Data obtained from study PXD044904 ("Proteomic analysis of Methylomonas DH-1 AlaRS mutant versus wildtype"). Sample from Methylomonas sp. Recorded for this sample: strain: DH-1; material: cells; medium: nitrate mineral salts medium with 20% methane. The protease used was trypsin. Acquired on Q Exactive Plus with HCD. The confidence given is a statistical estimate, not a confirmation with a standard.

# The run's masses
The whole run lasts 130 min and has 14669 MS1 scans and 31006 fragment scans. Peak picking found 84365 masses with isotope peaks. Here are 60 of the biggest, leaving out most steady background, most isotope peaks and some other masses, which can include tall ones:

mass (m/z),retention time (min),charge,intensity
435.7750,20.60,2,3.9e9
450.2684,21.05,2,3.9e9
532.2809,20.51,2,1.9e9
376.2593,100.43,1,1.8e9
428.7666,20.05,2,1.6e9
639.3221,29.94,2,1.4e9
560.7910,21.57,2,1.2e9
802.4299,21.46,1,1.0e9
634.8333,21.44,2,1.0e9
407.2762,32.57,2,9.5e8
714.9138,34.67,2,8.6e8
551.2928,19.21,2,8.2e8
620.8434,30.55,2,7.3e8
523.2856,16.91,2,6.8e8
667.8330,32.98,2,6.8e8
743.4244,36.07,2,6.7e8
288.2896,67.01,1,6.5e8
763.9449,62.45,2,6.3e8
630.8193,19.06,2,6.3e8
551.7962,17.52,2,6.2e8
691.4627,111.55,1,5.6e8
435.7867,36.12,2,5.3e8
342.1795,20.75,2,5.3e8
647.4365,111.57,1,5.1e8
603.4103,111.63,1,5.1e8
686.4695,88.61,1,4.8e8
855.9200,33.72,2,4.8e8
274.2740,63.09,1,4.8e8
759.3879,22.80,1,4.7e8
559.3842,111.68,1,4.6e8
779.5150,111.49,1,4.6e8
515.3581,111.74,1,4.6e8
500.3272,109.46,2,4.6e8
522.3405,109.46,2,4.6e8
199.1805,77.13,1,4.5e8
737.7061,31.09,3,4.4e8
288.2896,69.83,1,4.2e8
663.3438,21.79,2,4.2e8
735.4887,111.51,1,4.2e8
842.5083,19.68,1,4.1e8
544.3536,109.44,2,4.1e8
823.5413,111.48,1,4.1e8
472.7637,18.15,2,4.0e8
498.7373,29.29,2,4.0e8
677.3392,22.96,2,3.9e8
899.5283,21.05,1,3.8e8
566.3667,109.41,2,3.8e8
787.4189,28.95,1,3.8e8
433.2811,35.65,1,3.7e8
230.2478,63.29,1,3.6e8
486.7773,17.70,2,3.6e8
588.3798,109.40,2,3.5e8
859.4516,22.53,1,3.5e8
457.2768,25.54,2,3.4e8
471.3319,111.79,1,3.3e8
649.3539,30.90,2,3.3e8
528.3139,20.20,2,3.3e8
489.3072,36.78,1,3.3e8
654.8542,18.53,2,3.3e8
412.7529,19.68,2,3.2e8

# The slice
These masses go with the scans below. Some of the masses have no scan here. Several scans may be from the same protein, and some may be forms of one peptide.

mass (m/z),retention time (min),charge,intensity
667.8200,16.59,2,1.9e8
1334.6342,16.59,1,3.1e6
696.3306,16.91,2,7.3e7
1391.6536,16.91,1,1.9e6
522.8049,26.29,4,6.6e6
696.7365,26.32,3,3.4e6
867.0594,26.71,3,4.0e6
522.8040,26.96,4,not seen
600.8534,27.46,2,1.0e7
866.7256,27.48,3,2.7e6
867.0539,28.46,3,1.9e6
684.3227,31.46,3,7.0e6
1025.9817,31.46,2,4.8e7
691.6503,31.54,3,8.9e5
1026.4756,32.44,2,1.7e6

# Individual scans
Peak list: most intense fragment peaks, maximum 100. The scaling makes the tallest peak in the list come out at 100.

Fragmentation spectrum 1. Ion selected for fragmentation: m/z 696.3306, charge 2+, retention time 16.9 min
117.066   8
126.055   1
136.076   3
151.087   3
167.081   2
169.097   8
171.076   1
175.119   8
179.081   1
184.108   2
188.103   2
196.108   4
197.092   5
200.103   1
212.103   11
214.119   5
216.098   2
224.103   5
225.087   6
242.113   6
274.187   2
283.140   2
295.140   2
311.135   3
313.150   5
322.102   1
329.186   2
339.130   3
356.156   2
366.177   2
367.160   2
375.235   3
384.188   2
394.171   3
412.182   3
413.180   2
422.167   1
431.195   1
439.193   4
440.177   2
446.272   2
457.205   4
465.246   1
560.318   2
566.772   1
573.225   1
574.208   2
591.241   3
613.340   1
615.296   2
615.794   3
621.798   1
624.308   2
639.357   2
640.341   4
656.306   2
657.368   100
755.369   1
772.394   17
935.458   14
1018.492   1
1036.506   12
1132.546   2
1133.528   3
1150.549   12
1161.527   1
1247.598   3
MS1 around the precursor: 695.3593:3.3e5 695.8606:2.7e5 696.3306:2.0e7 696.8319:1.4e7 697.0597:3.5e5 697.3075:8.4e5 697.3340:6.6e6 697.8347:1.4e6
Proposed peptides:
1. (+57.02)-SPNTYDPNATVR [85%]
2. anything else [15%]
Annotation:
  117.066 a1
  136.076 imm(Y)
  175.119 y1
  184.108 internal-PN-CO
  188.103 internal-NT-CO
  212.103 internal-PN
  214.119 a2
  216.098 internal-NT
  224.103 b2-H2O
  242.113 b2
  274.187 y2
  283.140 internal-PNA
  295.140 internal-PNT-H2O
  313.150 internal-PNT
  329.186 y6 2+
  339.130 b3-NH3
  356.156 b3
  375.235 y3
  384.188 internal-PNAT
  439.193 b4-H2O
  440.177 b4-NH3
  446.272 y4
  457.205 b4
  560.318 y5
  566.772 y10-H2O 2+
  591.241 internal-PNTYD
  615.296 y11-H2O 2+
  615.794 y11-NH3 2+
  624.308 y11 2+
  639.357 y6-H2O
  640.341 y6-NH3
  657.368 y6
  755.369 y7-NH3
  772.394 y7
  935.458 y8
  1018.492 y9-H2O
  1036.506 y9
  1132.546 y10-H2O
  1133.528 y10-NH3
  1150.549 y10
  1247.598 y11

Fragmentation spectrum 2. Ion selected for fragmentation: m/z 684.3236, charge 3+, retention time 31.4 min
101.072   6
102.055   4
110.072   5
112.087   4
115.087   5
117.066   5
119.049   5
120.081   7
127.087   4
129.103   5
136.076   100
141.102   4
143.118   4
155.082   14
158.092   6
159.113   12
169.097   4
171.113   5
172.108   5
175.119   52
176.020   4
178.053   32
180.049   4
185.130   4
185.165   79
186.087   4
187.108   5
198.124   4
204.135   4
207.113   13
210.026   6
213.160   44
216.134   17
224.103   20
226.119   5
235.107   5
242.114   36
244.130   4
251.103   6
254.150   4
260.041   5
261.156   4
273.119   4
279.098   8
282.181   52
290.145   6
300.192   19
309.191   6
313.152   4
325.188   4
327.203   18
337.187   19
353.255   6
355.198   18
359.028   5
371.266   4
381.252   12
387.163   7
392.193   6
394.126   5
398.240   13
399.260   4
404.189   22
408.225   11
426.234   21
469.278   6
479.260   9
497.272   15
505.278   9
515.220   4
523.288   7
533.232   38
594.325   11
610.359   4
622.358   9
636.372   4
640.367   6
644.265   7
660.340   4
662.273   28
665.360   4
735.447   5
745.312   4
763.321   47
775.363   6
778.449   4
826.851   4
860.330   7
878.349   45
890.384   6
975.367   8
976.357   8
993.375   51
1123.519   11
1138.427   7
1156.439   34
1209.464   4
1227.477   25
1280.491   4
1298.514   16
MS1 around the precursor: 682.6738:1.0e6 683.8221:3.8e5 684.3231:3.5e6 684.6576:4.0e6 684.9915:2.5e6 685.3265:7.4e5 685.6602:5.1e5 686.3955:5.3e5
Proposed peptides:
1. LVSVPGSLAAYDDTEENDR [99%]
Annotation:
  102.055 imm(E)
  112.087 imm(R-NH3)
  127.087 internal-PG-CO
  136.076 imm(Y)
  155.082 internal-PG
  158.092 y1-NH3
  159.113 internal-VS-CO
  169.097 internal-VS-H2O
  175.119 y1
  185.130 internal-LA
  185.165 a2
  187.108 internal-VS
  207.113 internal-AY-CO
  213.160 b2
  224.103 internal-PGS-H2O
  235.107 internal-AY
  242.114 internal-PGS
  251.103 internal-YD-CO
  254.150 internal-VPG
  273.119 y2-NH3
  279.098 internal-YD
  282.181 b3-H2O
  290.145 y2
  300.192 b3
  355.198 internal-PGSL
  371.266 a4
  381.252 b4-H2O
  387.163 y3-NH3
  394.126 internal-YDD
  399.260 b4
  404.189 y3
  426.234 internal-PGSLA
  497.272 internal-PGSLAA
  515.220 y4-H2O
  533.232 y4
  622.358 b7-H2O
  640.367 b7
  644.265 y5-H2O
  662.273 y5
  745.312 y6-H2O
  763.321 y6
  826.851 y15 2+
  860.330 y7-H2O
  878.349 y7
  975.367 y8-H2O
  976.357 y8-NH3
  993.375 y8
  1138.427 y9-H2O
  1156.439 y9
  1209.464 y10-H2O
  1227.477 y10
  1298.514 y11

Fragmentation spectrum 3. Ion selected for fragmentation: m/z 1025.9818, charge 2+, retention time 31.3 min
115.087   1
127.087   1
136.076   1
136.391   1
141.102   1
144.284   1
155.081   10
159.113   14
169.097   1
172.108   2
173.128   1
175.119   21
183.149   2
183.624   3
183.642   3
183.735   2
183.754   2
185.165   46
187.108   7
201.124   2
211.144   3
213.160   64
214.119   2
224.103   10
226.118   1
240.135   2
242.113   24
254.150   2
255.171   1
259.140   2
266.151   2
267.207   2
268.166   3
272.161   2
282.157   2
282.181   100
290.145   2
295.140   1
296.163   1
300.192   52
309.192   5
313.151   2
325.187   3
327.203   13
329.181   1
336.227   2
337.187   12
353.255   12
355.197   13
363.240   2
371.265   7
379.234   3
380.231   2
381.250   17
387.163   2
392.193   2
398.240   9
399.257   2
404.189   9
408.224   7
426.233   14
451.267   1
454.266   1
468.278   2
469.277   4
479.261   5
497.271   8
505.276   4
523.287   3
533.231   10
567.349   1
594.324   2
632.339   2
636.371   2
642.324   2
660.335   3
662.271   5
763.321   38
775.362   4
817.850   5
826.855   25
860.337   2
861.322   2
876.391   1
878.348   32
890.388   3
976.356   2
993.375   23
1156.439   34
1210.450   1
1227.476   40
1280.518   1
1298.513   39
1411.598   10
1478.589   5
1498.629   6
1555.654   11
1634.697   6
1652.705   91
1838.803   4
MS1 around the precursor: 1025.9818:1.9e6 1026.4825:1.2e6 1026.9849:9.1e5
Same neutral mass as scan 2, in a different charge state and at about the same time. The peaks in common include that scan's y5, y6, y7, y8, y9, y10, y11 and y15 2+.
Proposed peptides:
1. LVSVPGSLAAYDDTEENDR [99%]
Annotation:
  127.087 internal-PG-CO
  136.076 imm(Y)
  155.081 internal-PG
  159.113 internal-VS-CO
  169.097 internal-VS-H2O
  173.128 internal-SL-CO
  175.119 y1
  185.165 a2
  187.108 internal-VS
  201.124 internal-SL
  213.160 b2
  224.103 internal-PGS-H2O
  242.113 internal-PGS
  254.150 internal-VPG
  272.161 internal-SLA
  282.181 b3-H2O
  290.145 y2
  300.192 b3
  329.181 internal-GSLA
  355.197 internal-PGSL
  371.265 a4
  381.250 b4-H2O
  387.163 y3-NH3
  399.257 b4
  404.189 y3
  426.233 internal-PGSLA
  497.271 internal-PGSLAA
  533.231 y4
  662.271 y5
  763.321 y6
  817.850 y15-H2O 2+
  826.855 y15 2+
  860.337 y7-H2O
  861.322 y7-NH3
  876.391 y16 2+
  878.348 y7
  976.356 y8-NH3
  993.375 y8
  1156.439 y9
  1210.450 y10-NH3
  1227.476 y10
  1298.513 y11
  1411.598 y12
  1498.629 y13
  1555.654 y14
  1634.697 y15-H2O
  1652.705 y15
  1838.803 y17

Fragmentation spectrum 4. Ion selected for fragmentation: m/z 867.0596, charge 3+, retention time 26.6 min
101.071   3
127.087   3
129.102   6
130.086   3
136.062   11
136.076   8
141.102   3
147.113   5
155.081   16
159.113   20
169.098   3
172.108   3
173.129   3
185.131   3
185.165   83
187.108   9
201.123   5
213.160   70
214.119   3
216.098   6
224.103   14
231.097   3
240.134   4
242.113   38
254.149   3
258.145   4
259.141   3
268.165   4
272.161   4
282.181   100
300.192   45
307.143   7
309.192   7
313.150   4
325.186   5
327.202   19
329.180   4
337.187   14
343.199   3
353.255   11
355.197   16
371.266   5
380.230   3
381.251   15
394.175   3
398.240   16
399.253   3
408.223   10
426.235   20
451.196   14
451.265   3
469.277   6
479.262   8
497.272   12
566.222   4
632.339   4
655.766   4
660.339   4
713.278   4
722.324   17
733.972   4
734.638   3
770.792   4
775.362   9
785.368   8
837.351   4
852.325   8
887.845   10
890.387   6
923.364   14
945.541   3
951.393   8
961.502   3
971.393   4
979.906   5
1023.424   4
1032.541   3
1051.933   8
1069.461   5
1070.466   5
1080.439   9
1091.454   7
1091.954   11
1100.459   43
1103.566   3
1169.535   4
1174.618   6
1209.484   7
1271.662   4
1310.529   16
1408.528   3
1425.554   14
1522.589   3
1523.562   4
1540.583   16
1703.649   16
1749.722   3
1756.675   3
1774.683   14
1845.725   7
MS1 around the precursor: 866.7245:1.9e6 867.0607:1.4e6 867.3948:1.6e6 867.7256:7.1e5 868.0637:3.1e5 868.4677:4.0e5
Proposed peptides:
1. LVSVPGSLAAYDDTEENDRDGSC(+57.02)K isolated at M+1 [99%]
Annotation:
  127.087 internal-PG-CO
  129.102 y1-H2O
  130.086 y1-NH3
  136.076 imm(Y)
  147.113 y1
  155.081 internal-PG
  159.113 internal-VS-CO
  169.098 internal-VS-H2O
  173.129 internal-SL-CO
  185.165 a2
  187.108 internal-VS
  201.123 internal-SL
  213.160 b2
  224.103 internal-PGS-H2O
  231.097 internal-TE
  240.134 internal-GSL-H2O
  242.113 internal-PGS
  254.149 internal-VPG
  258.145 internal-GSL
  272.161 internal-SLA
  282.181 b3-H2O
  300.192 b3
  307.143 y2
  329.180 internal-GSLA
  343.199 internal-SLAA
  355.197 internal-PGSL
  381.251 b4-H2O
  394.175 y3
  426.235 internal-PGSLA
  451.196 y4
  497.272 internal-PGSLAA
  566.222 y5
  655.766 y11 2+
  713.278 y12 2+
  722.324 y6
  770.792 y13 2+
  837.351 y7
  852.325 y14 2+
  887.845 y15 2+
  923.364 y16 2+
  951.393 y8
  971.393 y17-NH3 2+
  979.906 y17 2+
  1023.424 y18 2+
  1051.933 y19 2+
  1080.439 y9
  1091.454 y20-H2O 2+
  1091.954 y20-NH3 2+
  1100.459 y20 2+
  1209.484 y10
  1310.529 y11
  1408.528 y12-NH3
  1425.554 y12
  1523.562 y13-NH3
  1540.583 y13
  1703.649 y14
  1756.675 y15-H2O
  1774.683 y15
  1845.725 y16

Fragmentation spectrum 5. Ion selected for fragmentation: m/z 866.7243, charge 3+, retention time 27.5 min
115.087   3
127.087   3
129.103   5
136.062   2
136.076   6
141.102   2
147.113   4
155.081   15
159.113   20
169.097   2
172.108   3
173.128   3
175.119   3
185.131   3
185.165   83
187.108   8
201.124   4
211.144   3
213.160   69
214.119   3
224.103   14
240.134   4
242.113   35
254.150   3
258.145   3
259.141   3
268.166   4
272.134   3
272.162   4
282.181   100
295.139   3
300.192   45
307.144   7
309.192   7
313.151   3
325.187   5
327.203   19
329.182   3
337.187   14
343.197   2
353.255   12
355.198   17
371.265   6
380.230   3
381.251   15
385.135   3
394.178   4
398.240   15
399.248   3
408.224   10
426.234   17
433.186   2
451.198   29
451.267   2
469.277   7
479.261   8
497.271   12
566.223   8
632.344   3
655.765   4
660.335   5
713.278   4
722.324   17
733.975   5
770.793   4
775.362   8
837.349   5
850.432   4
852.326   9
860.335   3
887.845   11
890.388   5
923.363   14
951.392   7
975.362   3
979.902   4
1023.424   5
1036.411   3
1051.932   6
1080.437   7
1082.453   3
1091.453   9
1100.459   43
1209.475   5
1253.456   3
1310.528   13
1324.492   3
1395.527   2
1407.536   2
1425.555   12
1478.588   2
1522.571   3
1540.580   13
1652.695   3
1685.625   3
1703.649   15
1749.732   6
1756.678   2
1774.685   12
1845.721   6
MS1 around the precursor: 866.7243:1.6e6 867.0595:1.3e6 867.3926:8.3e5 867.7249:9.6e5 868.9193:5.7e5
Compared with scan 3, the neutral mass is about 547.20 Da heavier. Shared peaks include scan 3's b2 and b3. Moved by the same mass: scan 3's y1 to 722.324 (y6 here), y2 to 837.349 (y7 here), y3 to 951.392 (y8 here), y4 to 1080.437 (y9 here), y5 to 1209.475 (y10 here).
Proposed peptides:
1. LVSVPGSLAAYDDTEENDRDGSC(+57.02)K [99%]
Annotation:
  127.087 internal-PG-CO
  129.103 y1-H2O
  136.076 imm(Y)
  147.113 y1
  155.081 internal-PG
  159.113 internal-VS-CO
  169.097 internal-VS-H2O
  173.128 internal-SL-CO
  185.165 a2
  187.108 internal-VS
  201.124 internal-SL
  213.160 b2
  224.103 internal-PGS-H2O
  240.134 internal-GSL-H2O
  242.113 internal-PGS
  254.150 internal-VPG
  258.145 internal-GSL
  272.134 internal-DR
  272.162 internal-SLA
  282.181 b3-H2O
  300.192 b3
  307.144 y2
  329.182 internal-GSLA
  343.197 internal-SLAA
  355.198 internal-PGSL
  381.251 b4-H2O
  394.178 y3
  426.234 internal-PGSLA
  433.186 y4-H2O
  451.198 y4
  497.271 internal-PGSLAA
  566.223 y5
  655.765 y11 2+
  713.278 y12 2+
  722.324 y6
  770.793 y13 2+
  837.349 y7
  852.326 y14 2+
  887.845 y15 2+
  923.363 y16 2+
  951.392 y8
  979.902 y17 2+
  1023.424 y18 2+
  1051.932 y19 2+
  1080.437 y9
  1091.453 y20-H2O 2+
  1100.459 y20 2+
  1209.475 y10
  1310.528 y11
  1407.536 y12-H2O
  1425.555 y12
  1522.571 y13-H2O
  1540.580 y13
  1685.625 y14-H2O
  1703.649 y14
  1756.678 y15-H2O
  1774.685 y15
  1845.721 y16

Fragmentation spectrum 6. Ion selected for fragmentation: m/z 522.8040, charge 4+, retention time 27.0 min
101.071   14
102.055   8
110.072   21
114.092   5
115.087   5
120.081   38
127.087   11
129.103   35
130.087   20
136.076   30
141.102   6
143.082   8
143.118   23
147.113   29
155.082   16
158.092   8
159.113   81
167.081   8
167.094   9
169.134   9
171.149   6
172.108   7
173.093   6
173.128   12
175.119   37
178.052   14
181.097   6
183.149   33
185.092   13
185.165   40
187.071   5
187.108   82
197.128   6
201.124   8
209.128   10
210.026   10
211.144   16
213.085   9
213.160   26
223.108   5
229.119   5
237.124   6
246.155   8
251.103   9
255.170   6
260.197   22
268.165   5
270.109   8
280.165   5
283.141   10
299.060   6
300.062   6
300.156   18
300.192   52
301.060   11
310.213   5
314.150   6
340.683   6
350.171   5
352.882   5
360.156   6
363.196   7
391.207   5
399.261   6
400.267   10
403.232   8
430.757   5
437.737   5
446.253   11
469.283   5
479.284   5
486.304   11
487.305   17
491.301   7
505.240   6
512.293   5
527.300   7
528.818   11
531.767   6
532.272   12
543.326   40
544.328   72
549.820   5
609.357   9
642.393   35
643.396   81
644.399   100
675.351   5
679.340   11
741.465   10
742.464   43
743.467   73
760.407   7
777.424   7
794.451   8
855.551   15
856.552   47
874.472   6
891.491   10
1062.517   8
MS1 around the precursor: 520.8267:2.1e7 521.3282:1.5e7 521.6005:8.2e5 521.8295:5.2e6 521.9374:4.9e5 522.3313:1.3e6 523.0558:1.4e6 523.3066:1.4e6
Proposed peptides:
1. LPVH(+57.02)QQKPLVPGQSYVLK [55%]
2. (+57.02)-LPVHQQKPLVPGQSYVLK [10%]
3. anything else [35%]
The site of the modification is ambiguous.
Annotation (top candidate):
  101.071 imm(Q)
  110.072 imm(H)
  129.103 y1-H2O
  130.087 y1-NH3
  136.076 imm(Y)
  147.113 y1
  183.149 a2
  211.144 b2
  260.197 y2
  310.213 b3
  437.737 y8-NH3 2+
  446.253 y8 2+
  543.326 y10-H2O 2+
  549.820 b9 2+
  609.357 y5
  760.407 b6
  777.424 y7-NH3
  794.451 y7
  874.472 y8-NH3
  891.491 y8

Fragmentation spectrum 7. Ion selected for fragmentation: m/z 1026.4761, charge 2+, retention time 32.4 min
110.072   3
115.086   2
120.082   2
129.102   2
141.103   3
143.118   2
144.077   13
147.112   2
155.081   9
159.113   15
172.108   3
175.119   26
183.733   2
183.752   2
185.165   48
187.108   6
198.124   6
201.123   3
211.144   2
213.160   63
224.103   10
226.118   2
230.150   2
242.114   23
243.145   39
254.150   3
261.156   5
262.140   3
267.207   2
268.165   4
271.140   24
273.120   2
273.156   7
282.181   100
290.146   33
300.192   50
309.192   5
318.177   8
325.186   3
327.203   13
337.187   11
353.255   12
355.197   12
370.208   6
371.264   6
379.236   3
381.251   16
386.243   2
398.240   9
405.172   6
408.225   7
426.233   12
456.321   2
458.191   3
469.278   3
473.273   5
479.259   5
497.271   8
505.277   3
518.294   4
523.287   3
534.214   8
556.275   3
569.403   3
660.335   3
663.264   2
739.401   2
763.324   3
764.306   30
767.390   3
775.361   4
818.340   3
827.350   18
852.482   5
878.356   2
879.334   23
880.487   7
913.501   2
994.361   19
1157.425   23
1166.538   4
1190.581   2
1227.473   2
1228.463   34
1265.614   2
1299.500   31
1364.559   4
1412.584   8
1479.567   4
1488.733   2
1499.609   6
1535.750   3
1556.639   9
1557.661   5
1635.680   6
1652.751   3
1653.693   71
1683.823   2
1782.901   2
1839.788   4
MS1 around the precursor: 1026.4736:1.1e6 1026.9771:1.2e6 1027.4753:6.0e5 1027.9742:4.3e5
Against scan 3, this peptide measures about 0.99 Da heavier. The peaks in common include scan 3's b2, b3, y1 and y2. Moved by the same mass: that scan's y3 to 405.172, y4 to 534.214, y5 to 663.264, y6 to 764.306, y7 to 879.334.
Proposed peptides:
1. LVSVPGSLAAYDDTEEN(+0.98)DR [99%]
Annotation:
  155.081 internal-PG
  159.113 internal-VS-CO
  175.119 y1
  185.165 a2
  187.108 internal-VS
  201.123 internal-SL
  213.160 b2
  224.103 internal-PGS-H2O
  242.114 internal-PGS
  254.150 internal-VPG
  273.120 y2-NH3
  282.181 b3-H2O
  290.146 y2
  300.192 b3
  355.197 internal-PGSL
  381.251 b4-H2O
  405.172 y3
  426.233 internal-PGSLA
  497.271 internal-PGSLAA
  534.214 y4
  663.264 y5
  764.306 y6
  818.340 y15-H2O 2+
  827.350 y15 2+
  879.334 y7
  994.361 y8
  1157.425 y9
  1228.463 y10
  1299.500 y11
  1412.584 y12
  1499.609 y13
  1556.639 y14
  1635.680 y15-H2O
  1653.693 y15
  1839.788 y17

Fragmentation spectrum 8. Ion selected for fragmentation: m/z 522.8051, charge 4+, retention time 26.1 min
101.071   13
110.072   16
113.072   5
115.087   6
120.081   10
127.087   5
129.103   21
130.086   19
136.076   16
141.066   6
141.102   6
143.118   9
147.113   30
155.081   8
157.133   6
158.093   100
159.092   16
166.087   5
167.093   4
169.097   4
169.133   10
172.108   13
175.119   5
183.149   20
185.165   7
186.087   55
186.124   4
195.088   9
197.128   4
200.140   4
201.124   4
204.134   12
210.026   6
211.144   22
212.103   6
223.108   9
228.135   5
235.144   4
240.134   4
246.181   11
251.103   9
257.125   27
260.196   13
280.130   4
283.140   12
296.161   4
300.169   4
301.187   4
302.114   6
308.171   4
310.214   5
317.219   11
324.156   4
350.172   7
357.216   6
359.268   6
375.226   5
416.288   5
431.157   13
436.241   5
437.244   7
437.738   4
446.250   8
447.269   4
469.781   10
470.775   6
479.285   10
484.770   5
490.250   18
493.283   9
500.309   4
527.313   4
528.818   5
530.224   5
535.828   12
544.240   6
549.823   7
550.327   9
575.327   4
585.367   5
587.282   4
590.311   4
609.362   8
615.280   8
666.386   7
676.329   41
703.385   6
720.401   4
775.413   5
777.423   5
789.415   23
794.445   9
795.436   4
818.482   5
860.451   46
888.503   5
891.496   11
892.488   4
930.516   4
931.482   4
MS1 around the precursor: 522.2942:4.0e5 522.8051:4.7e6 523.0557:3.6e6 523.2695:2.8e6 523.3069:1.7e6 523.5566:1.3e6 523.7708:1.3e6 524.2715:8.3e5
Proposed peptides:
1. LPVHQQK(+57.02)PLVPGQSYVLK [85%]
2. anything else [15%]
Annotation:
  101.071 imm(Q)
  110.072 imm(H)
  129.103 y1-H2O
  130.086 y1-NH3
  136.076 imm(Y)
  147.113 y1
  183.149 a2
  211.144 b2
  260.196 y2
  283.140 internal-PGQ
  310.214 b3
  350.172 internal-SYV
  359.268 y3
  436.241 b7-NH3 2+
  437.244 y8-H2O 2+
  437.738 y8-NH3 2+
  446.250 y8 2+
  447.269 b4
  484.770 b8-NH3 2+
  493.283 b8 2+
  549.823 b9 2+
  550.327 b9 2+ iso1
  575.327 b5
  609.362 y5
  703.385 b6
  720.401 y6-NH3
  777.423 y7-NH3
  794.445 y7
  888.503 b7
  891.496 y8
  930.516 y16-H2O 2+

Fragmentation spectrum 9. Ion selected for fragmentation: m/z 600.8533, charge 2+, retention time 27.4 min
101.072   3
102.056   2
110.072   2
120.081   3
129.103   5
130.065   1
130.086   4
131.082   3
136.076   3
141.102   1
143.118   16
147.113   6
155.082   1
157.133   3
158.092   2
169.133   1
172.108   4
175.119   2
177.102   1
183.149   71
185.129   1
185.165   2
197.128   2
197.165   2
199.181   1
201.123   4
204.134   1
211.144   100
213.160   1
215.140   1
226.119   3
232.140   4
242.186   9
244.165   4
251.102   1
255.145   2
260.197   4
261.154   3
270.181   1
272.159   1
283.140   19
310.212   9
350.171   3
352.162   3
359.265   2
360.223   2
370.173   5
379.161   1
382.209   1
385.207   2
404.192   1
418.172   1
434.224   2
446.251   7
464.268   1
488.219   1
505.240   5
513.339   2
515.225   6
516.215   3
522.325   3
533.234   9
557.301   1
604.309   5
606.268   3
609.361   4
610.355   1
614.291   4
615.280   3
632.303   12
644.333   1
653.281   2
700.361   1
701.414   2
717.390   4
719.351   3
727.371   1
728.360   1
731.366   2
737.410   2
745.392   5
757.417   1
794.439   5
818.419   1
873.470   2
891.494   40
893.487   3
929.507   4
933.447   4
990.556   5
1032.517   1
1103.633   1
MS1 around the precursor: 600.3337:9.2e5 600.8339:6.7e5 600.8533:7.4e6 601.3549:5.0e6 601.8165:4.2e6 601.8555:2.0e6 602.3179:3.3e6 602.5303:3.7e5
Compared with scan 8, this peptide measures about 887.50 Da lighter. Shared peaks include scan 8's y1, y2, y3, y5, y7, y8 and y8 2+.
Proposed peptides:
1. PLVPGQSYVLK [99%]
Annotation:
  101.072 imm(Q)
  129.103 y1-H2O
  130.086 y1-NH3
  136.076 imm(Y)
  147.113 y1
  155.082 internal-PG
  169.133 internal-VP-CO
  183.149 a2
  185.165 internal-LV-CO
  197.128 internal-VP
  211.144 b2
  213.160 internal-LV
  242.186 y2-H2O
  251.102 internal-SY
  260.197 y2
  283.140 internal-PGQ
  310.212 b3
  350.171 internal-SYV
  359.265 y3
  370.173 internal-PGQS
  379.161 internal-QSY
  382.209 internal-VPGQ
  446.251 y8 2+
  522.325 y4
  533.234 internal-PGQSY
  609.361 y5
  632.303 internal-PGQSYV
  794.439 y7
  891.494 y8
  990.556 y9
  1103.633 y10

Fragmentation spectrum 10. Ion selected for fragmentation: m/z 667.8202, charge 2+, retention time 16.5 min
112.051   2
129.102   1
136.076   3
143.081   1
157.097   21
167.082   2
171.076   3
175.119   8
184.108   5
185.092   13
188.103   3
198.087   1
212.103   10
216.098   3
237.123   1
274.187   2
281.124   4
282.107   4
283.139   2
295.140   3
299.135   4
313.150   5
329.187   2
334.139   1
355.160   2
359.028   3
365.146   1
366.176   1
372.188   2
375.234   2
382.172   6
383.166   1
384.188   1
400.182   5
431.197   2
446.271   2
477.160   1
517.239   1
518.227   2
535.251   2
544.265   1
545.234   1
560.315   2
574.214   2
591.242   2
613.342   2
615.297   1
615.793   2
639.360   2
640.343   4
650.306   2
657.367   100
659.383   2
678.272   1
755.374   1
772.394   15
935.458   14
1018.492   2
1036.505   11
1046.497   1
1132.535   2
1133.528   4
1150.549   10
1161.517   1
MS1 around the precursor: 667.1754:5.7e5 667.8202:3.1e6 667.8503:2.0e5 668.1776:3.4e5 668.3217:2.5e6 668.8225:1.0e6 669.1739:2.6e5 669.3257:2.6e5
Against scan 1, the neutral mass is about 57.02 Da lighter. The peaks in common include that scan's y4, y5, y6, y6 2+, y7, y8, y9 and y10. Shifted by that mass: scan 1's b2 to 185.092, b3 to 299.135, b4 to 400.182.
Proposed peptides:
1. SPNTYDPNATVR [99%]
Annotation:
  136.076 imm(Y)
  157.097 a2
  167.082 b2-H2O
  175.119 y1
  184.108 internal-PN-CO
  185.092 b2
  188.103 internal-NT-CO
  198.087 internal-NT-H2O
  212.103 internal-PN
  216.098 internal-NT
  274.187 y2
  281.124 b3-H2O
  282.107 b3-NH3
  283.139 internal-PNA
  295.140 internal-PNT-H2O
  299.135 b3
  313.150 internal-PNT
  329.187 y6 2+
  372.188 a4
  375.234 y3
  382.172 b4-H2O
  384.188 internal-PNAT
  400.182 b4
  446.271 y4
  545.234 b5-H2O
  560.315 y5
  591.242 internal-PNTYD
  615.297 y11-H2O 2+
  615.793 y11-NH3 2+
  639.360 y6-H2O
  640.343 y6-NH3
  657.367 y6
  678.272 b6
  755.374 y7-NH3
  772.394 y7
  935.458 y8
  1018.492 y9-H2O
  1036.505 y9
  1132.535 y10-H2O
  1133.528 y10-NH3
  1150.549 y10

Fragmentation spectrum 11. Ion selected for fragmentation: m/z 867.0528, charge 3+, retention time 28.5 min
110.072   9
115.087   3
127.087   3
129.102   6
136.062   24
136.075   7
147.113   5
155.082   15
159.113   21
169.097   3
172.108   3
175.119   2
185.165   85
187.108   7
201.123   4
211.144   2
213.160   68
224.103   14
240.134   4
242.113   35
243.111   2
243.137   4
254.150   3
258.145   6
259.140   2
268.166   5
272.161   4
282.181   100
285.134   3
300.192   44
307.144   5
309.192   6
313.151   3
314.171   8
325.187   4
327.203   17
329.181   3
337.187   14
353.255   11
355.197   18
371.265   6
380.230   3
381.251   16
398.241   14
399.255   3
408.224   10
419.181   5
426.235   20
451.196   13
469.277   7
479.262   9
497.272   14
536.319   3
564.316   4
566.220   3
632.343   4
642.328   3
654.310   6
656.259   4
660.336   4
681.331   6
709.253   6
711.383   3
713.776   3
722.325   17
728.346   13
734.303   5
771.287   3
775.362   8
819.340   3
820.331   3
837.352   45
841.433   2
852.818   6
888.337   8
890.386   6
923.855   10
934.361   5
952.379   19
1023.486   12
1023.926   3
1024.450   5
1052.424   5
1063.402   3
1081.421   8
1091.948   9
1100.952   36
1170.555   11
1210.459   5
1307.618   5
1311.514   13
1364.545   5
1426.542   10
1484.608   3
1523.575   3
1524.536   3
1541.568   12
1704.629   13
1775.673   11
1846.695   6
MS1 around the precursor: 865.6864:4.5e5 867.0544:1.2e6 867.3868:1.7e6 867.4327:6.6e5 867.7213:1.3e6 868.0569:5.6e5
Against scan 5, the neutral mass is about 0.99 Da heavier. The peaks in common include scan 5's b2, b3, y1, y2, y4, y5, y6 and y7. Shifted by that mass, divided by the ion's charge: that scan's y8 to 952.379, y9 to 1081.421, y10 to 1210.459, y11 to 1311.514, y11 2+ to 656.259.
Proposed peptides:
1. LVSVPGSLAAYDDTEEN(+0.98)DRDGSC(+57.02)K [99%]
Annotation:
  127.087 internal-PG-CO
  129.102 y1-H2O
  136.075 imm(Y)
  147.113 y1
  155.082 internal-PG
  159.113 internal-VS-CO
  169.097 internal-VS-H2O
  185.165 a2
  187.108 internal-VS
  201.123 internal-SL
  213.160 b2
  224.103 internal-PGS-H2O
  240.134 internal-GSL-H2O
  242.113 internal-PGS
  254.150 internal-VPG
  258.145 internal-GSL
  272.161 internal-SLA
  282.181 b3-H2O
  300.192 b3
  307.144 y2
  329.181 internal-GSLA
  355.197 internal-PGSL
  381.251 b4-H2O
  419.181 y7 2+
  426.235 internal-PGSLA
  451.196 y4
  497.272 internal-PGSLAA
  566.220 y5
  656.259 y11 2+
  713.776 y12 2+
  722.325 y6
  771.287 y13 2+
  819.340 y7-H2O
  820.331 y7-NH3
  837.352 y7
  852.818 y14 2+
  888.337 y15 2+
  923.855 y16 2+
  934.361 y8-H2O
  952.379 y8
  1052.424 y19 2+
  1063.402 y9-H2O
  1081.421 y9
  1091.948 y20-H2O 2+
  1100.952 y20 2+
  1210.459 y10
  1311.514 y11
  1426.542 y12
  1524.536 y13-NH3
  1541.568 y13
  1704.629 y14
  1775.673 y15
  1846.695 y16

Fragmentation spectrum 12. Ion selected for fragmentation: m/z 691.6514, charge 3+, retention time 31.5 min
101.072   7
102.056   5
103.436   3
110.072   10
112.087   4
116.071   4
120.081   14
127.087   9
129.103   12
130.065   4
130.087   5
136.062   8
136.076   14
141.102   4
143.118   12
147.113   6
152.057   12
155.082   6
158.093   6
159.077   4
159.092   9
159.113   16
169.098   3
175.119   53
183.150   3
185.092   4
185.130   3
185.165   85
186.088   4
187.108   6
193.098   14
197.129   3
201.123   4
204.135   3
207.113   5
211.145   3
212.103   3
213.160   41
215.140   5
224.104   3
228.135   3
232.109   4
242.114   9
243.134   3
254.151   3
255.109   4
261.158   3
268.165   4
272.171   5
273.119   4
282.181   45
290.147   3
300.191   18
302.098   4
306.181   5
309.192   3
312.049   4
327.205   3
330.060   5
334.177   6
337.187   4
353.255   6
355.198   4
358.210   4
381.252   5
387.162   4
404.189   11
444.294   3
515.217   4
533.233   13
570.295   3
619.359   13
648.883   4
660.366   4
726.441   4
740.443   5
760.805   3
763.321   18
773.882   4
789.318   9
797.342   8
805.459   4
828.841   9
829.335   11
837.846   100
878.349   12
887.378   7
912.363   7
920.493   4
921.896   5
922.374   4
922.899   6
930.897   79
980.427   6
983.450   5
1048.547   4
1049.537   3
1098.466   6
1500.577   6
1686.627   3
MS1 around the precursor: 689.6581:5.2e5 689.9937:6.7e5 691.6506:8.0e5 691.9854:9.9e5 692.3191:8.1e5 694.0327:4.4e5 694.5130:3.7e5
Compared with scan 3, this peptide measures about 21.98 Da heavier. The peaks in common include that scan's b2, b3, y1, y2, y3, y4, y6 and y7. Shifted by that mass, divided by the ion's charge: scan 3's y15 2+ to 837.846, y16 2+ to 887.378.
Proposed peptides:
1. LVSVPGSLAAYDDTEENDR plus a sodium ion in place of a proton (+21.982 Da), site not determined [90%]
Annotation:
  102.056 imm(E)
  112.087 imm(R-NH3)
  127.087 internal-PG-CO
  136.076 imm(Y)
  155.082 internal-PG
  158.093 y1-NH3
  159.113 internal-VS-CO
  169.098 internal-VS-H2O
  175.119 y1
  185.130 internal-LA
  185.165 a2
  187.108 internal-VS
  197.129 internal-VP
  201.123 internal-SL
  213.160 b2
  224.104 internal-PGS-H2O
  242.114 internal-PGS
  254.151 internal-VPG
  273.119 y2-NH3
  282.181 b3-H2O
  290.147 y2
  300.191 b3
  355.198 internal-PGSL
  381.252 b4-H2O
  387.162 y3-NH3
  404.189 y3
  515.217 y4-H2O
  533.233 y4
  760.805 y13 2+
  763.321 y6
  789.318 y14 2+
  828.841 y15-H2O 2+
  829.335 y15-NH3 2+
  837.846 y15 2+
  878.349 y7
  887.378 y16 2+
  921.896 y17-H2O 2+
  922.374 y17-NH3 2+
  930.897 y17 2+
  980.427 y18 2+

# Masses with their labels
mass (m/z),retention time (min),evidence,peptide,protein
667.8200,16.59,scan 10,SPNTYDPNATVR,Uncharacterized protein (A0A291IH25)
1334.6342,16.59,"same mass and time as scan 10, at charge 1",SPNTYDPNATVR,Uncharacterized protein (A0A291IH25)
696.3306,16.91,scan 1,(+57.02)-SPNTYDPNATVR,Uncharacterized protein (A0A291IH25)
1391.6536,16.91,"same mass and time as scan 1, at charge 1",(+57.02)-SPNTYDPNATVR,Uncharacterized protein (A0A291IH25)
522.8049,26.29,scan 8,LPVHQQK(+57.02)PLVPGQSYVLK,Uncharacterized protein (A0A291IH25)
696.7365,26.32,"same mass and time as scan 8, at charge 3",LPVHQQK(+57.02)PLVPGQSYVLK,Uncharacterized protein (A0A291IH25)
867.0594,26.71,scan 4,LVSVPGSLAAYDDTEENDRDGSC(+57.02)K isolated at M+1,Uncharacterized protein (A0A291IH25)
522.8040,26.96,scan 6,LPVH(+57.02)QQKPLVPGQSYVLK (uncertain),"Uncharacterized protein (A0A291IH25), if the peptide is right"
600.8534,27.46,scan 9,PLVPGQSYVLK,Uncharacterized protein (A0A291IH25)
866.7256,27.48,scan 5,LVSVPGSLAAYDDTEENDRDGSC(+57.02)K,Uncharacterized protein (A0A291IH25)
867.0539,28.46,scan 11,LVSVPGSLAAYDDTEEN(+0.98)DRDGSC(+57.02)K,Uncharacterized protein (A0A291IH25)
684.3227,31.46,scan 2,LVSVPGSLAAYDDTEENDR,Uncharacterized protein (A0A291IH25)
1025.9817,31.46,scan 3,LVSVPGSLAAYDDTEENDR,Uncharacterized protein (A0A291IH25)
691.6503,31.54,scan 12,LVSVPGSLAAYDDTEENDR with a sodium ion in place of a proton (+21.982 Da); the site is not settled,Uncharacterized protein (A0A291IH25)
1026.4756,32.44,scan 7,LVSVPGSLAAYDDTEEN(+0.98)DR,Uncharacterized protein (A0A291IH25)

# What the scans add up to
- Scans 1, 2, 3, 4, 5, 7, 8, 9, 10, 11 and 12: 5 peptides of Uncharacterized protein (A1356_18860, A0A291IH25, Methylomonas koyamae). These scans cover residues 74-127 of its 175 residues. Scan 6 may belong here too.